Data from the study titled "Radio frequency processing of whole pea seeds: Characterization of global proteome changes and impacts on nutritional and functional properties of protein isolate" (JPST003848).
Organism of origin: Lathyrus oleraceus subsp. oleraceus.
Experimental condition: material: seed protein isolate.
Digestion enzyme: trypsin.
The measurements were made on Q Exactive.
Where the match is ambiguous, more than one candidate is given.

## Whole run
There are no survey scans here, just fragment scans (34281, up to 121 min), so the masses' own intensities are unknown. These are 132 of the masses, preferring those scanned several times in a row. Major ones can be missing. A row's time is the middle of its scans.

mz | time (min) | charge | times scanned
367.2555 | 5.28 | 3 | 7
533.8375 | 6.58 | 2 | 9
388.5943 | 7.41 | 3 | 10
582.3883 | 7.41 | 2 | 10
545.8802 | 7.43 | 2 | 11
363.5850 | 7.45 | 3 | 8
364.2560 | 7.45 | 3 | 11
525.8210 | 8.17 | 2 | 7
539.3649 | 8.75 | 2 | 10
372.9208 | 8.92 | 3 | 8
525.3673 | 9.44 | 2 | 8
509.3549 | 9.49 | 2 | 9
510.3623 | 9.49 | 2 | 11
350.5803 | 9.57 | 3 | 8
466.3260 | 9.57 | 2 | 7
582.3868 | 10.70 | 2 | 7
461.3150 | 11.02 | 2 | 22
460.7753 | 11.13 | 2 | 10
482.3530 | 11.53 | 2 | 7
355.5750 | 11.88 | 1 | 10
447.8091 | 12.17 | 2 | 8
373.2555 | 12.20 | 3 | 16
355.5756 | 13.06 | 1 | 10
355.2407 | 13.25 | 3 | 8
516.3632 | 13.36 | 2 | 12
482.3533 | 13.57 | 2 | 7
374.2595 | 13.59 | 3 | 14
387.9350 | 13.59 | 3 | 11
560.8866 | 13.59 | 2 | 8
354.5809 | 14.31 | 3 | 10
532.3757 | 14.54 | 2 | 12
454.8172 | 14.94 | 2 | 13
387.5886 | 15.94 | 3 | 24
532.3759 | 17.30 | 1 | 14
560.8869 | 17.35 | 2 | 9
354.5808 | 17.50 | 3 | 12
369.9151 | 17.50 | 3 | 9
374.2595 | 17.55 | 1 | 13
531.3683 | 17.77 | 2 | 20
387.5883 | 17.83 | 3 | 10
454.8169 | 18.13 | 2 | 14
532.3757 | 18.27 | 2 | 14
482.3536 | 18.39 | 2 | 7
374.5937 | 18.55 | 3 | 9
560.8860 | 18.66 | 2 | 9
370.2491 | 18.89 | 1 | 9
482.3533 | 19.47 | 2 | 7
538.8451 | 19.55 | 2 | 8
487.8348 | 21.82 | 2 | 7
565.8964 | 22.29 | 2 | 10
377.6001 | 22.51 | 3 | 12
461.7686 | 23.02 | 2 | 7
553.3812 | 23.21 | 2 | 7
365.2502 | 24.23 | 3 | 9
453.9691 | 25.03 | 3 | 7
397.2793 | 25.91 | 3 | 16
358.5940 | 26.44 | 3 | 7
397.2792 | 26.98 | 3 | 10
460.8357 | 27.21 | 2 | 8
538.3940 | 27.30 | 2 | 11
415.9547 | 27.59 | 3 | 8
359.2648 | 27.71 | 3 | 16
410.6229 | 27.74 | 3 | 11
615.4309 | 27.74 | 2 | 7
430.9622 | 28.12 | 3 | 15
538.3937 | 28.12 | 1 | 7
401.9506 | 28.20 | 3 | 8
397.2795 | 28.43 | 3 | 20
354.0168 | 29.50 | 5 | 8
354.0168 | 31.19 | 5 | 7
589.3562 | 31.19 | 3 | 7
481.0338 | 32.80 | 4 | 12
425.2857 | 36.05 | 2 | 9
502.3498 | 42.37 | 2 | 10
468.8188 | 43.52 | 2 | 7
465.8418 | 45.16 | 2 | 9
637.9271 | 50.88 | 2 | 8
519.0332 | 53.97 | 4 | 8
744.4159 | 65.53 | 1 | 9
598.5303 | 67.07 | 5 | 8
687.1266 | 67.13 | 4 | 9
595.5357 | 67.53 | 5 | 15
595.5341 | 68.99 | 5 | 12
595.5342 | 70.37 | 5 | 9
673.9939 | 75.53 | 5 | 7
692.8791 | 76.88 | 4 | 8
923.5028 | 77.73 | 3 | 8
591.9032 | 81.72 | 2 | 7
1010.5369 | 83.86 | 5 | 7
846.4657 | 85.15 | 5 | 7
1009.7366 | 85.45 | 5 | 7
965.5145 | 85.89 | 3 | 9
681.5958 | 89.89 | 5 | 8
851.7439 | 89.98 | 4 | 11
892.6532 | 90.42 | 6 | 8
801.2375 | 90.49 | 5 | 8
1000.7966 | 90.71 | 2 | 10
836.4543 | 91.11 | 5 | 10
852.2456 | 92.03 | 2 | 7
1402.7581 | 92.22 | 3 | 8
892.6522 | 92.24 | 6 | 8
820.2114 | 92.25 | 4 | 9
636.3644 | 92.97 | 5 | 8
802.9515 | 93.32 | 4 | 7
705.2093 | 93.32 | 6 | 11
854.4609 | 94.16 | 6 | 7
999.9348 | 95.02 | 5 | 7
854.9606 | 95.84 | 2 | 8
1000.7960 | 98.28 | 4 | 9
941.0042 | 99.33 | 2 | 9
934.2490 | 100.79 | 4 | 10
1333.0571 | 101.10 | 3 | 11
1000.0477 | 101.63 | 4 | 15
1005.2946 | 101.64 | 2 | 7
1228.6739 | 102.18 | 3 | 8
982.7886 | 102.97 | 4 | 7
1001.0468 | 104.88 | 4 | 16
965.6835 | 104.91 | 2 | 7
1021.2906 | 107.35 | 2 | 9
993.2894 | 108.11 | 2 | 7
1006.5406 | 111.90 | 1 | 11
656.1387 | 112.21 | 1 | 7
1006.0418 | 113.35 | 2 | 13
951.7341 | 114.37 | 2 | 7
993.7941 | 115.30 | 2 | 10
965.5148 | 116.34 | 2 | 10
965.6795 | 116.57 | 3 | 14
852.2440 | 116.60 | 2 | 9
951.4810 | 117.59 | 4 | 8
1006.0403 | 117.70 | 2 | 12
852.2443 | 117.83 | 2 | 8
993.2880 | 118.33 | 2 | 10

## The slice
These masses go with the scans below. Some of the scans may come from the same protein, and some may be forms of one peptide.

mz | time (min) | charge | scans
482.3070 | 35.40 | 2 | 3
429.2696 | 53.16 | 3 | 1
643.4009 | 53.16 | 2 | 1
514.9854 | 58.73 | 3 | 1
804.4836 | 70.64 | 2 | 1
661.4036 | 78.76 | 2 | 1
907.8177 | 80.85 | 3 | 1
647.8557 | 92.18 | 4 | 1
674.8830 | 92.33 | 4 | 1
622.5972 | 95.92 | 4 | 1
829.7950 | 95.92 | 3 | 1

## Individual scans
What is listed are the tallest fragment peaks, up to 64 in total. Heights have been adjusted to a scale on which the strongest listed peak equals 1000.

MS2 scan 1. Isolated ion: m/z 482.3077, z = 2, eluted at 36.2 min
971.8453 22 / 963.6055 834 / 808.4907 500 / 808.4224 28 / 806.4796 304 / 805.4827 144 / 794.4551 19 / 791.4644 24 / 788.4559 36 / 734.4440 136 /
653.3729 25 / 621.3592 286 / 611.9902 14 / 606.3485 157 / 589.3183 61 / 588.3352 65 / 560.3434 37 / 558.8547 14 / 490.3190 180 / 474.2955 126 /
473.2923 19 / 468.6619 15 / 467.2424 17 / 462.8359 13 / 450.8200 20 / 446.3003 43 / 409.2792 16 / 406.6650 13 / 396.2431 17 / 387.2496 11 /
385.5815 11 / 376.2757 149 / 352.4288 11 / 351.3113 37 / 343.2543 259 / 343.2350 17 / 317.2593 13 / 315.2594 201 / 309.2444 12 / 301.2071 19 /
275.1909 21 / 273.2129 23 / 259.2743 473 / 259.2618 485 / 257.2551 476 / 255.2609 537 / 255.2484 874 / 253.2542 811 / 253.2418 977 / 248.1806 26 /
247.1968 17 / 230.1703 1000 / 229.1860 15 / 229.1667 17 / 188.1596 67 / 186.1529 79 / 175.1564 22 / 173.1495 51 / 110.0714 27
Matched peaks: no assignments
Leading candidate: unassigned

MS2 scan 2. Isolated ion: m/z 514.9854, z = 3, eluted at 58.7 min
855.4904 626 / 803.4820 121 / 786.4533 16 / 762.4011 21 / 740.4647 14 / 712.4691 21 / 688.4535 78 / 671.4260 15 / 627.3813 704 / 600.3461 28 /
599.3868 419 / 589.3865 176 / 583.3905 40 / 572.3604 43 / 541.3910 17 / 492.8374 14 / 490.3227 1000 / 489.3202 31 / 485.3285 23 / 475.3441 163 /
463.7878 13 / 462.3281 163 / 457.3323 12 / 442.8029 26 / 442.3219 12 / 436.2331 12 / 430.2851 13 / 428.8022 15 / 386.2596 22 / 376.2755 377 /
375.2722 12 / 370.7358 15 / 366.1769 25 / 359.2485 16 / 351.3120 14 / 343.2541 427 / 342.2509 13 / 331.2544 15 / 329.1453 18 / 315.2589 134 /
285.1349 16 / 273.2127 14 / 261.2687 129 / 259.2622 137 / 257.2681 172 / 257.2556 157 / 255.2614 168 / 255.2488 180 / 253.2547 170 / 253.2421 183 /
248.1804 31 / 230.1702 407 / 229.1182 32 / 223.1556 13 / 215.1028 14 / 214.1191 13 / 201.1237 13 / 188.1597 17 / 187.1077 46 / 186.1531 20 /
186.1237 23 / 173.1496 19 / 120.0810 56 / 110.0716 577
Matched peaks:
* 376.2755 = y1 +K(tmt)
* 475.3441 = y2 +V
* 589.3865 = y3 +N
* 688.4535 = y4 +V
* 803.4820 = y5 +D
* 343.2541 = b1 +(tmt)-L
* 490.3227 = b2 +F
* 627.3813 = b3 +H
* 740.4647 = b4 +I
* 370.7358 = b4²⁺
* 855.4904 = b5 +D
* 359.2485 = y1-NH3
* 457.3323 = y2-H2O
* 572.3604 = y3-NH3
* 671.4260 = y4-NH3
* 786.4533 = y5-NH3
* 315.2589 = a1
* 462.3281 = a2
* 599.3868 = a3
* 712.4691 = a4
* 186.1237 = VN-CO internal
* 187.1077 = DV-CO internal
* 201.1237 = ID-CO internal
* 214.1191 = VN internal
* 215.1028 = DV internal
* 229.1182 = ID internal
* 285.1349 = FH internal
* 329.1453 = DVN internal
* 366.1769 = HID internal
* 110.0716 = Imm-H
* 120.0810 = Imm-F
* 230.1702 = whole tag
Leading candidate: (tmt)-LFHIDVNVK(tmt)
Certainty: near certain

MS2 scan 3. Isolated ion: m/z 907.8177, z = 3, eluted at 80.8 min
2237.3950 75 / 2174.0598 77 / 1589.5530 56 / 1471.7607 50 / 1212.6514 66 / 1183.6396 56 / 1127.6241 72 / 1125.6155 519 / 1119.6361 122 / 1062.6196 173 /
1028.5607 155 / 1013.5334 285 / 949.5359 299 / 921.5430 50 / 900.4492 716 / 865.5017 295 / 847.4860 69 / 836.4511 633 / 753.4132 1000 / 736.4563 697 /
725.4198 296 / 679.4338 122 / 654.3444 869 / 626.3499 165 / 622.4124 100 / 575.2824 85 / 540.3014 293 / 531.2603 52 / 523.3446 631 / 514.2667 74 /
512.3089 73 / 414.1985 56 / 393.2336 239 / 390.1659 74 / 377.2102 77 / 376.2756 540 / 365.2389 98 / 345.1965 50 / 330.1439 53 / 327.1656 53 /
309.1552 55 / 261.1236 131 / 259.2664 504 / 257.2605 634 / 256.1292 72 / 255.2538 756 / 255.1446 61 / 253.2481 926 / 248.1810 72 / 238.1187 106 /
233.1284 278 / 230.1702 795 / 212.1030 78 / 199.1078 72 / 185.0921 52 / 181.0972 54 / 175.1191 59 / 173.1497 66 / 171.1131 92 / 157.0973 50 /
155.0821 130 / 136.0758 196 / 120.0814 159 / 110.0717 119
Matched peaks:
* 376.2756 = y1 +K(tmt)
* 523.3446 = y2 +F
* 622.4124 = y3 +V
* 679.4338 = y4 +G
* 736.4563 = y5 +G
* 865.5017 = y6 +E
* 1028.5607 = y7 +Y
* 1125.6155 = y8 +P
* 1212.6514 = y9 +S
* 393.2336 = b1 +(tmt)-Y
* 540.3014 = b2 +F
* 654.3444 = b3 +N
* 753.4132 = b4 +V
* 900.4492 = b5 +M(ox)
* 1013.5334 = b6 +I
* 1183.6396 = b8 +LG
* 847.4860 = y6-H2O
* 836.4511 = b5-CH4SO
* 949.5359 = b6-CH4SO
* 1062.6196 = b7-CH4SO
* 1119.6361 = b8-CH4SO
* 365.2389 = a1
* 512.3089 = a2
* 626.3499 = a3
* 725.4198 = a4
* 155.0821 = GP internal
* 157.0973 = GV internal
* 171.1131 = LG internal
* 181.0972 = PT-H2O internal
* 185.0921 = SP internal
* 199.1078 = PT internal
* 233.1284 = PY-CO internal
* 238.1187 = GPT-H2O internal
* 256.1292 = GPT internal
* 261.1236 = PY internal
* 309.1552 = PTQ-H2O internal
* 327.1656 = PTQ internal
* 390.1659 = PYE internal
* 414.1985 = PTQS internal
* 120.0814 = Imm-F
* 136.0758 = Imm-Y
* 230.1702 = whole tag
Leading candidate: (tmt)-YFNVM(ox)ILGPTQSPYEGGVFK(tmt)
Certainty: near certain

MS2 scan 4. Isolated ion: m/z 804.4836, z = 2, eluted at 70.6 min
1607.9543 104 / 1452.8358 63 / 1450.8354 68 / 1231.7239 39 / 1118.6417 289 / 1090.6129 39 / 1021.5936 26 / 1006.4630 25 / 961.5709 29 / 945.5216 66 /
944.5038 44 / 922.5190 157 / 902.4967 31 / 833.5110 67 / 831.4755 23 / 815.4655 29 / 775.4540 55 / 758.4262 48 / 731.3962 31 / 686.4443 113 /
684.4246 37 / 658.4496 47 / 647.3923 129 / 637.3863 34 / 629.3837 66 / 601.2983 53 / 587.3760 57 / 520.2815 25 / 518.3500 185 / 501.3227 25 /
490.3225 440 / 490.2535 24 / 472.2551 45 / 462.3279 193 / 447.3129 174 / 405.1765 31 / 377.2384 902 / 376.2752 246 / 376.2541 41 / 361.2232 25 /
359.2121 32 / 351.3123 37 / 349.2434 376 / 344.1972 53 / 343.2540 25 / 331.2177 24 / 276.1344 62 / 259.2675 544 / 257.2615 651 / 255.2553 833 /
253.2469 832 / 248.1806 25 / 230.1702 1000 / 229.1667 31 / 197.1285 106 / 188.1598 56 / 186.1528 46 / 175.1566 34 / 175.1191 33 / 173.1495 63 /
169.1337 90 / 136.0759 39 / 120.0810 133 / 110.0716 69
Matched peaks:
* 376.2752 = y1 +K(tmt)
* 447.3129 = y2 +A
* 518.3500 = y3 +A
* 647.3923 = y4 +E
* 775.4540 = y5 +Q
* 922.5190 = y6 +F
* 1021.5936 = y7 +V
* 1118.6417 = y8 +P
* 1231.7239 = y9 +L
* 377.2384 = b1 +(tmt)-F
* 490.3225 = b2 +L
* 587.3760 = b3 +P
* 686.4443 = b4 +V
* 833.5110 = b5 +F
* 961.5709 = b6 +Q
* 1090.6129 = b7 +E
* 501.3227 = y3-NH3
* 629.3837 = y4-H2O
* 758.4262 = y5-NH3
* 349.2434 = a1
* 462.3279 = a2
* 658.4496 = a4
* 1607.9543 = precursor
* 169.1337 = PV-CO internal
* 197.1285 = PV internal
* 276.1344 = FQ internal
* 344.1972 = PVF internal
* 405.1765 = FQE internal
* 472.2551 = PVFQ internal
* 601.2983 = PVFQE internal
* 120.0810 = Imm-F
* 230.1702 = whole tag
Leading candidate: (tmt)-FLPVFQEAAK(tmt)
Certainty: near certain

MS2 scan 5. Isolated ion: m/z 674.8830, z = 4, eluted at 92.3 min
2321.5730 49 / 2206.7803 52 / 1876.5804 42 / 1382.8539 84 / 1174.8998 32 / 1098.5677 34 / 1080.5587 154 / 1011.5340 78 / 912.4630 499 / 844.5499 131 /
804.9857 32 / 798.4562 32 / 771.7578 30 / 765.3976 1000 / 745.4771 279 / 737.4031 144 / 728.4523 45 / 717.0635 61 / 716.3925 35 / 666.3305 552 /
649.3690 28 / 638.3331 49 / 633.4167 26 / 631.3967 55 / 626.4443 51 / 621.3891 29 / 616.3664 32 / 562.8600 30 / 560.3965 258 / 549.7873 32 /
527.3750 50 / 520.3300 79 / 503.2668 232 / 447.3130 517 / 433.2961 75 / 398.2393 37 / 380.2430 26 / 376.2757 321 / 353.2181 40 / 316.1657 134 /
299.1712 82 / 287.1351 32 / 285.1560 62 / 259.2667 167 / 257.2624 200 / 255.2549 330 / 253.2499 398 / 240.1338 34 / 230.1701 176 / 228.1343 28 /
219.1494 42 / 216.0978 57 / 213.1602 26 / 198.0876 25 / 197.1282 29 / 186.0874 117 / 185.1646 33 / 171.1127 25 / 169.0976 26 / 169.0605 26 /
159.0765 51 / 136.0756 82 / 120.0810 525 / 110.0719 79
Matched peaks:
* 376.2757 = y1 +K(tmt)
* 447.3130 = y2 +A
* 560.3965 = y3 +L
* 745.4771 = y5 +GQ
* 844.5499 = y6 +V
* 621.3891 = y10²⁺
* 503.2668 = b3 +(tmt)-SGE
* 666.3305 = b4 +Y
* 765.3976 = b5 +V
* 912.4630 = b6 +F
* 1011.5340 = b7 +V
* 1098.5677 = b8 +S
* 728.4523 = y5-NH3
* 1080.5587 = b8-H2O
* 638.3331 = a4
* 737.4031 = a5
* 159.0765 = SA internal
* 171.1127 = AV internal
* 185.1646 = LV-CO internal
* 186.0874 = GQ internal
* 198.0876 = ASG-H2O internal
* 213.1602 = LV internal
* 216.0978 = ASG internal
* 228.1343 = GAV internal
* 285.1560 = VGQ internal
* 287.1351 = AASG internal
* 299.1712 = GQL internal
* 398.2393 = VGQL internal
* 120.0810 = Imm-F
* 136.0756 = Imm-Y
* 230.1701 = whole tag
Leading candidate: (tmt)-SGEYVFVSAASGAVGQLVGQLAK(tmt)
Certainty: near certain

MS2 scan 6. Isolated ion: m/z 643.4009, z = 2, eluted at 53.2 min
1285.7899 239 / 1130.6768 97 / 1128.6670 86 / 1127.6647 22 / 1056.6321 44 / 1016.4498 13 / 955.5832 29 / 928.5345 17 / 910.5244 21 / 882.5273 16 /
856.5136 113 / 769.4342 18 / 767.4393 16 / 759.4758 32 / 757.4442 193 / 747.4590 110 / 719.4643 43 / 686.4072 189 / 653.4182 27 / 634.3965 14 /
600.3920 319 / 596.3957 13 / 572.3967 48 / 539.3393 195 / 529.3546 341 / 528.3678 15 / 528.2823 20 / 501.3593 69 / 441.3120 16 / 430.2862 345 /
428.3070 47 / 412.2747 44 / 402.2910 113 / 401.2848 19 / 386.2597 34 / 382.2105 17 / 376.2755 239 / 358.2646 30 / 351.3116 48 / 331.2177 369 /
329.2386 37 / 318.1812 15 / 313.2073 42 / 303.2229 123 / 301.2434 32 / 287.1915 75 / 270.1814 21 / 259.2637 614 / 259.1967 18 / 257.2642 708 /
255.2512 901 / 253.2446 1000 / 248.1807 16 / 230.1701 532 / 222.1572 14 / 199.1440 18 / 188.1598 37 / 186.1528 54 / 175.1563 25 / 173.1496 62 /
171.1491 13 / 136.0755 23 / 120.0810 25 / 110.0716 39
Matched peaks:
* 376.2755 = y1 +K(tmt)
* 539.3393 = y2 +Y
* 686.4072 = y3 +F
* 757.4442 = y4 +A
* 856.5136 = y5 +V
* 955.5832 = y6 +V
* 331.2177 = b1 +(tmt)-T
* 430.2862 = b2 +V
* 529.3546 = b3 +V
* 600.3920 = b4 +A
* 747.4590 = b5 +F
* 910.5244 = b6 +Y
* 358.2646 = y1-H2O
* 412.2747 = b2-H2O
* 303.2229 = a1
* 402.2910 = a2
* 501.3593 = a3
* 572.3967 = a4
* 719.4643 = a5
* 882.5273 = a6
* 634.3965 = precursor-H2O²⁺
* 1285.7899 = precursor
* 270.1814 = VVA internal
* 318.1812 = VAF internal
* 120.0810 = Imm-F
* 136.0755 = Imm-Y
* 230.1701 = whole tag
Leading candidate: (tmt)-TVVAFYK(tmt)
Certainty: near certain

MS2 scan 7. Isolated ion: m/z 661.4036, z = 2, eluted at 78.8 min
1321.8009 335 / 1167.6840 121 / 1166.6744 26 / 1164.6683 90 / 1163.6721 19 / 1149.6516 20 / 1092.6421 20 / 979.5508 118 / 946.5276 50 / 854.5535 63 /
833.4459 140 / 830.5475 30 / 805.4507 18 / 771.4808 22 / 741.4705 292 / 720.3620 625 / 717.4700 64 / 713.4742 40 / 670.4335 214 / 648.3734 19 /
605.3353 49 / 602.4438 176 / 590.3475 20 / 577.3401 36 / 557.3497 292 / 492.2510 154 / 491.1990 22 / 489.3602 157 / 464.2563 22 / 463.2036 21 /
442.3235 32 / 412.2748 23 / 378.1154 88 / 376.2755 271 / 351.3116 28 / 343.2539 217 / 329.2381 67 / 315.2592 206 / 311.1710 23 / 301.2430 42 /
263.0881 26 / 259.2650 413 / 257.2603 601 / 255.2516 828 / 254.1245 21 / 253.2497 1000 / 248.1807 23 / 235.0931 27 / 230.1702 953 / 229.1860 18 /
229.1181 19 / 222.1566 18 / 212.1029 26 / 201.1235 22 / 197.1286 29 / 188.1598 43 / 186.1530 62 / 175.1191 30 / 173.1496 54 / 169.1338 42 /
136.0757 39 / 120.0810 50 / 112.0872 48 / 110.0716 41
Matched peaks:
* 376.2755 = y1 +K[+229.1629]
* 489.3602 = y2 +L
* 602.4438 = y3 +I
* 717.4700 = y4 +D
* 830.5475 = y5 +L
* 979.5508 = y6 +C[+45.9877]
* 343.2539 = b1 +[+229.1629]-I
* 492.2510 = b2 +C[+45.9877]
* 605.3353 = b3 +L
* 720.3620 = b4 +D
* 833.4459 = b5 +I
* 946.5276 = b6 +L
* 315.2592 = a1
* 464.2563 = a2
* 577.3401 = a3
* 805.4507 = a5
* 1321.8009 = precursor
* 378.1154 = C[+45.9877]LD internal
* 491.1990 = C[+45.9877]LDI internal
* 230.1702 = whole tag
Leading candidate: [+229.1629]-IC[+45.9877]LDILK[+229.1629]
Certainty: very likely

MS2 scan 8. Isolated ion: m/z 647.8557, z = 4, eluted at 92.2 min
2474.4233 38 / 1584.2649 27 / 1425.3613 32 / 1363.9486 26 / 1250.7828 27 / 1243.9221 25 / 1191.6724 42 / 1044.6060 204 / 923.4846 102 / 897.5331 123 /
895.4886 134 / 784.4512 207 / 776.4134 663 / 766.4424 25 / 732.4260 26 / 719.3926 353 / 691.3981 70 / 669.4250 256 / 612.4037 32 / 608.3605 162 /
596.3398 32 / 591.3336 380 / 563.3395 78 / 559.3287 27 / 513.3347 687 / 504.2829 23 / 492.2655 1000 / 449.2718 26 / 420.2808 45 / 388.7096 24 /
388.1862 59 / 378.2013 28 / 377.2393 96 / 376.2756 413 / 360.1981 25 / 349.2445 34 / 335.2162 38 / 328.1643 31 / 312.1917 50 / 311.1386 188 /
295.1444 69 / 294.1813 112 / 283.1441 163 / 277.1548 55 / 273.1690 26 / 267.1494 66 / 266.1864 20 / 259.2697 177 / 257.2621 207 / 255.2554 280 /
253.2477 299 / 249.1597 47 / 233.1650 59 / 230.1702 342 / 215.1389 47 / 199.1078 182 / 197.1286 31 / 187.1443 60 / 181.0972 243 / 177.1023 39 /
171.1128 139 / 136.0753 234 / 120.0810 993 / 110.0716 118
Matched peaks:
* 376.2756 = y1 +K(tmt)
* 513.3347 = y2 +H
* 612.4037 = y3 +V
* 669.4250 = y4 +G
* 335.2162 = y4²⁺
* 784.4512 = y5 +D
* 897.5331 = y6 +I
* 449.2718 = y6²⁺
* 1044.6060 = y7 +F
* 1191.6724 = y8 +F
* 596.3398 = y8²⁺
* 377.2393 = b1 +(tmt)-F
* 492.2655 = b2 +D
* 591.3336 = b3 +V
* 719.3926 = b4 +Q
* 776.4134 = b5 +G
* 923.4846 = b6 +F
* 766.4424 = y5-H2O
* 349.2445 = a1
* 563.3395 = a3
* 691.3981 = a4
* 895.4886 = a6
* 171.1128 = PT-CO internal
* 181.0972 = PT-H2O internal
* 187.1443 = TI-CO internal
* 197.1286 = TI-H2O internal
* 199.1078 = PT internal
* 215.1389 = TI internal
* 249.1597 = IY-CO internal
* 267.1494 = FF-CO internal
* 277.1548 = IY internal
* 283.1441 = YF-CO internal
* 294.1813 = PTI-H2O internal
* 295.1444 = FF internal
* 311.1386 = YF internal
* 312.1917 = PTI internal
* 378.2013 = TIY internal
* 110.0716 = Imm-H
* 120.0810 = Imm-F
* 136.0753 = Imm-Y
* 230.1702 = whole tag
Leading candidate: (tmt)-FDVQGFPTIYFFIDGVHK(tmt)
Certainty: near certain

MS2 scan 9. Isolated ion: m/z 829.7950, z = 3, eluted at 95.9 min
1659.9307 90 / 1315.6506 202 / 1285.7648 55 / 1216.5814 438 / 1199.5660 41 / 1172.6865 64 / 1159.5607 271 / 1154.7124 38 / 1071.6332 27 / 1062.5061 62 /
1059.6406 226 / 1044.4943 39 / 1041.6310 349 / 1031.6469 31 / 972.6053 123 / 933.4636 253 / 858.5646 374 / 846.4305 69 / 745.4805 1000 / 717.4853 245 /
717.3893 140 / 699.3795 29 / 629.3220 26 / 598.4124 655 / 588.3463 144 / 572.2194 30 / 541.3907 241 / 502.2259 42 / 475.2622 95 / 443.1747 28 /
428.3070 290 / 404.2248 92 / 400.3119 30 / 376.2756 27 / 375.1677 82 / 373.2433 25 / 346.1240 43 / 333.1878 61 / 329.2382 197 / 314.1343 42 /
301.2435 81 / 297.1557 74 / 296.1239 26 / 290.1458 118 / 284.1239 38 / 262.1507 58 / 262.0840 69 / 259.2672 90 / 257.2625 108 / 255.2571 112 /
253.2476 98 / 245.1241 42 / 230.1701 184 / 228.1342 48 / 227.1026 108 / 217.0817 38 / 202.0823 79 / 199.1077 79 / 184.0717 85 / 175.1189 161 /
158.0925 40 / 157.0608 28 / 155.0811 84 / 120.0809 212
Matched peaks:
* 175.1189 = y1 +R
* 262.1507 = y2 +S
* 333.1878 = y3 +A
* 404.2248 = y4 +A
* 475.2622 = y5 +A
* 588.3463 = y6 +L
* 717.3893 = y7 +E
* 846.4305 = y8 +E
* 933.4636 = y9 +S
* 1062.5061 = y10 +E
* 1159.5607 = y11 +P
* 1216.5814 = y12 +G
* 1315.6506 = y13 +V
* 329.2382 = b1 +(tmt)-V
* 428.3070 = b2 +V
* 541.3907 = b3 +L
* 598.4124 = b4 +G
* 745.4805 = b5 +F
* 858.5646 = b6 +L
* 972.6053 = b7 +N
* 1059.6406 = b8 +S
* 158.0925 = y1-NH3
* 245.1241 = y2-NH3
* 699.3795 = y7-H2O
* 1044.4943 = y10-H2O
* 1041.6310 = b8-H2O
* 1154.7124 = b9-H2O
* 301.2435 = a1
* 400.3119 = a2
* 717.4853 = a5
* 1031.6469 = a8
* 155.0811 = GP internal
* 184.0717 = NS-H2O internal
* 199.1077 = PE-CO internal
* 202.0823 = NS internal
* 217.0817 = ES internal
* 227.1026 = PE internal
* 228.1342 = LN internal
* 284.1239 = GPE internal
* 296.1239 = PES-H2O internal
* 314.1343 = PES internal
* 346.1240 = ESE internal
* 443.1747 = PESE internal
* 572.2194 = PESEE internal
* 120.0809 = Imm-F
* 230.1701 = whole tag
Leading candidate: (tmt)-VVLGFLNSLVGPESEELAAASR
Certainty: near certain

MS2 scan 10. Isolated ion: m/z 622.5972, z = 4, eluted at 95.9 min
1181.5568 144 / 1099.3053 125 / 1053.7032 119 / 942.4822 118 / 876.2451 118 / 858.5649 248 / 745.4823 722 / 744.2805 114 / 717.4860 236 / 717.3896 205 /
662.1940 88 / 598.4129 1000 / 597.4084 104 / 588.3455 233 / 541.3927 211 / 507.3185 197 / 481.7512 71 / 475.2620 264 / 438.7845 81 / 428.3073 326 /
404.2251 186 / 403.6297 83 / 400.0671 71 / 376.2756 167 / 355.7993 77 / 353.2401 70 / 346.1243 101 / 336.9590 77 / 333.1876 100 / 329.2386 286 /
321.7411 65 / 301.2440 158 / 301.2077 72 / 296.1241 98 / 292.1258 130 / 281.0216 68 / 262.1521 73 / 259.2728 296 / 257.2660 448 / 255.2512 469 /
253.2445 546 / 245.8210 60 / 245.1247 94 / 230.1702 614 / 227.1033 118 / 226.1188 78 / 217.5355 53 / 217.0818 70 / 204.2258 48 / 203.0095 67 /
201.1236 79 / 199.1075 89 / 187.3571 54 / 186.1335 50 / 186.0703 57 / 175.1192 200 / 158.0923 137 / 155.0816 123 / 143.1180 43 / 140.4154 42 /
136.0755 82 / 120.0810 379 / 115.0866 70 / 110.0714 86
Same neutral mass as scan 9, at another charge and at about the same time. The peaks in common include scan 9's b6, y1, y2, y3, y4, y5, y6 and y7.
Matched peaks:
* 175.1192 = y1 +R
* 262.1521 = y2 +S
* 333.1876 = y3 +A
* 404.2251 = y4 +A
* 475.2620 = y5 +A
* 588.3455 = y6 +L
* 717.3896 = y7 +E
* 329.2386 = b1 +(tmt)-V
* 428.3073 = b2 +V
* 541.3927 = b3 +L
* 598.4129 = b4 +G
* 745.4823 = b5 +F
* 858.5649 = b6 +L
* 158.0923 = y1-NH3
* 245.1247 = y2-NH3
* 301.2440 = a1
* 717.4860 = a5
* 155.0816 = GP internal
* 199.1075 = PE-CO internal
* 201.1236 = SL internal
* 217.0818 = ES internal
* 227.1033 = PE internal
* 346.1243 = ESE internal
* 120.0810 = Imm-F
* 230.1702 = whole tag
Leading candidate: (tmt)-VVLGFLNSLVGPESEELAAASR
Certainty: near certain

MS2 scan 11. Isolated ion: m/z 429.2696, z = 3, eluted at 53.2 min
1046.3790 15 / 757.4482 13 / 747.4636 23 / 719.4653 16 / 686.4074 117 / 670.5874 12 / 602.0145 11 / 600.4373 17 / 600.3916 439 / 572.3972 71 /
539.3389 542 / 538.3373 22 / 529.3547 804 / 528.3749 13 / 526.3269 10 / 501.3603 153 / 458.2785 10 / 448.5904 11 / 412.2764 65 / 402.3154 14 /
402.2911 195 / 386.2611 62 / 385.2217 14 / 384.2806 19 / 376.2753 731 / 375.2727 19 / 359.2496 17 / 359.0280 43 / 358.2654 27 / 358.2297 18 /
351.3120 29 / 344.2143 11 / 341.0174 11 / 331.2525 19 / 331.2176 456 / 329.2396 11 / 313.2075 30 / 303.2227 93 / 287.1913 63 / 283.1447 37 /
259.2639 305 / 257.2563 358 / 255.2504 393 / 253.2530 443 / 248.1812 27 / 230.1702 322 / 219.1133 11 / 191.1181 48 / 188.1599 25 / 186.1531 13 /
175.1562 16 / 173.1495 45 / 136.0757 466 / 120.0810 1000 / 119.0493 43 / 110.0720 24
Same neutral mass as scan 6, at another charge and at about the same time. Recurring here: scan 6's b1, b3, b4, b5, y1, y2, y3 and y4.
Matched peaks:
* 376.2753 = y1 +K(tmt)
* 539.3389 = y2 +Y
* 686.4074 = y3 +F
* 757.4482 = y4 +A
* 331.2176 = b1 +(tmt)-T
* 529.3547 = b3 +VV
* 600.3916 = b4 +A
* 747.4636 = b5 +F
* 358.2654 = y1-H2O
* 359.2496 = y1-NH3
* 412.2764 = b2-H2O
* 303.2227 = a1
* 402.2911 = a2
* 501.3603 = a3
* 572.3972 = a4
* 719.4653 = a5
* 191.1181 = AF-CO internal
* 219.1133 = AF internal
* 120.0810 = Imm-F
* 136.0757 = Imm-Y
* 230.1702 = whole tag
Leading candidate: (tmt)-TVVAFYK(tmt)
Certainty: near certain

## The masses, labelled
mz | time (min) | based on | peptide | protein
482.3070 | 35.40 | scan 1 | not assigned | -
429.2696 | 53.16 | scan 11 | (tmt)-TVVAFYK(tmt) | Protein disulfide-isomerase (A0A9D4X3V5)
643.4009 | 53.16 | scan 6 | (tmt)-TVVAFYK(tmt) | Protein disulfide-isomerase (A0A9D4X3V5)
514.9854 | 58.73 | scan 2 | (tmt)-LFHIDVNVK(tmt) | Protein disulfide-isomerase (A0A9D4X3V5)
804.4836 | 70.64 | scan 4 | (tmt)-FLPVFQEAAK(tmt) | Protein disulfide-isomerase (A0A9D4X3V5)
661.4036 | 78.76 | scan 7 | [+229.1629]-IC[+45.9877]LDILK[+229.1629] | E2 ubiquitin-conjugating enzyme (A0A9D4X176)
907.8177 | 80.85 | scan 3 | (tmt)-YFNVM(ox)ILGPTQSPYEGGVFK(tmt) | E2 ubiquitin-conjugating enzyme (A0A9D4X176)
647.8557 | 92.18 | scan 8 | (tmt)-FDVQGFPTIYFFIDGVHK(tmt) | Protein disulfide-isomerase (A0A9D4X3V5)
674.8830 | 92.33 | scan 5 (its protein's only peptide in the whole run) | (tmt)-SGEYVFVSAASGAVGQLVGQLAK(tmt) | Enoyl reductase (ER) domain-containing protein (A0A9D4Y3R0) (rests on one peptide)
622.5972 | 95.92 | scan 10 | (tmt)-VVLGFLNSLVGPESEELAAASR | Protein disulfide-isomerase (A0A9D4X3V5)
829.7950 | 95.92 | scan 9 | (tmt)-VVLGFLNSLVGPESEELAAASR | Protein disulfide-isomerase (A0A9D4X3V5)

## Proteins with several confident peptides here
- Scans 2, 4, 6, 8, 9, 10 and 11: 5 peptides of Protein disulfide-isomerase (KIW84_057702, A0A9D4X3V5). These scans cover residues 147-164, 206-227, 245-253, 323-332 and 513-519 of its 568 residues.
- Scans 3 and 7: 2 peptides of E2 ubiquitin-conjugating enzyme (KIW84_056699, A0A9D4X176). These scans cover residues 36-55 and 88-94 of its 153 residues.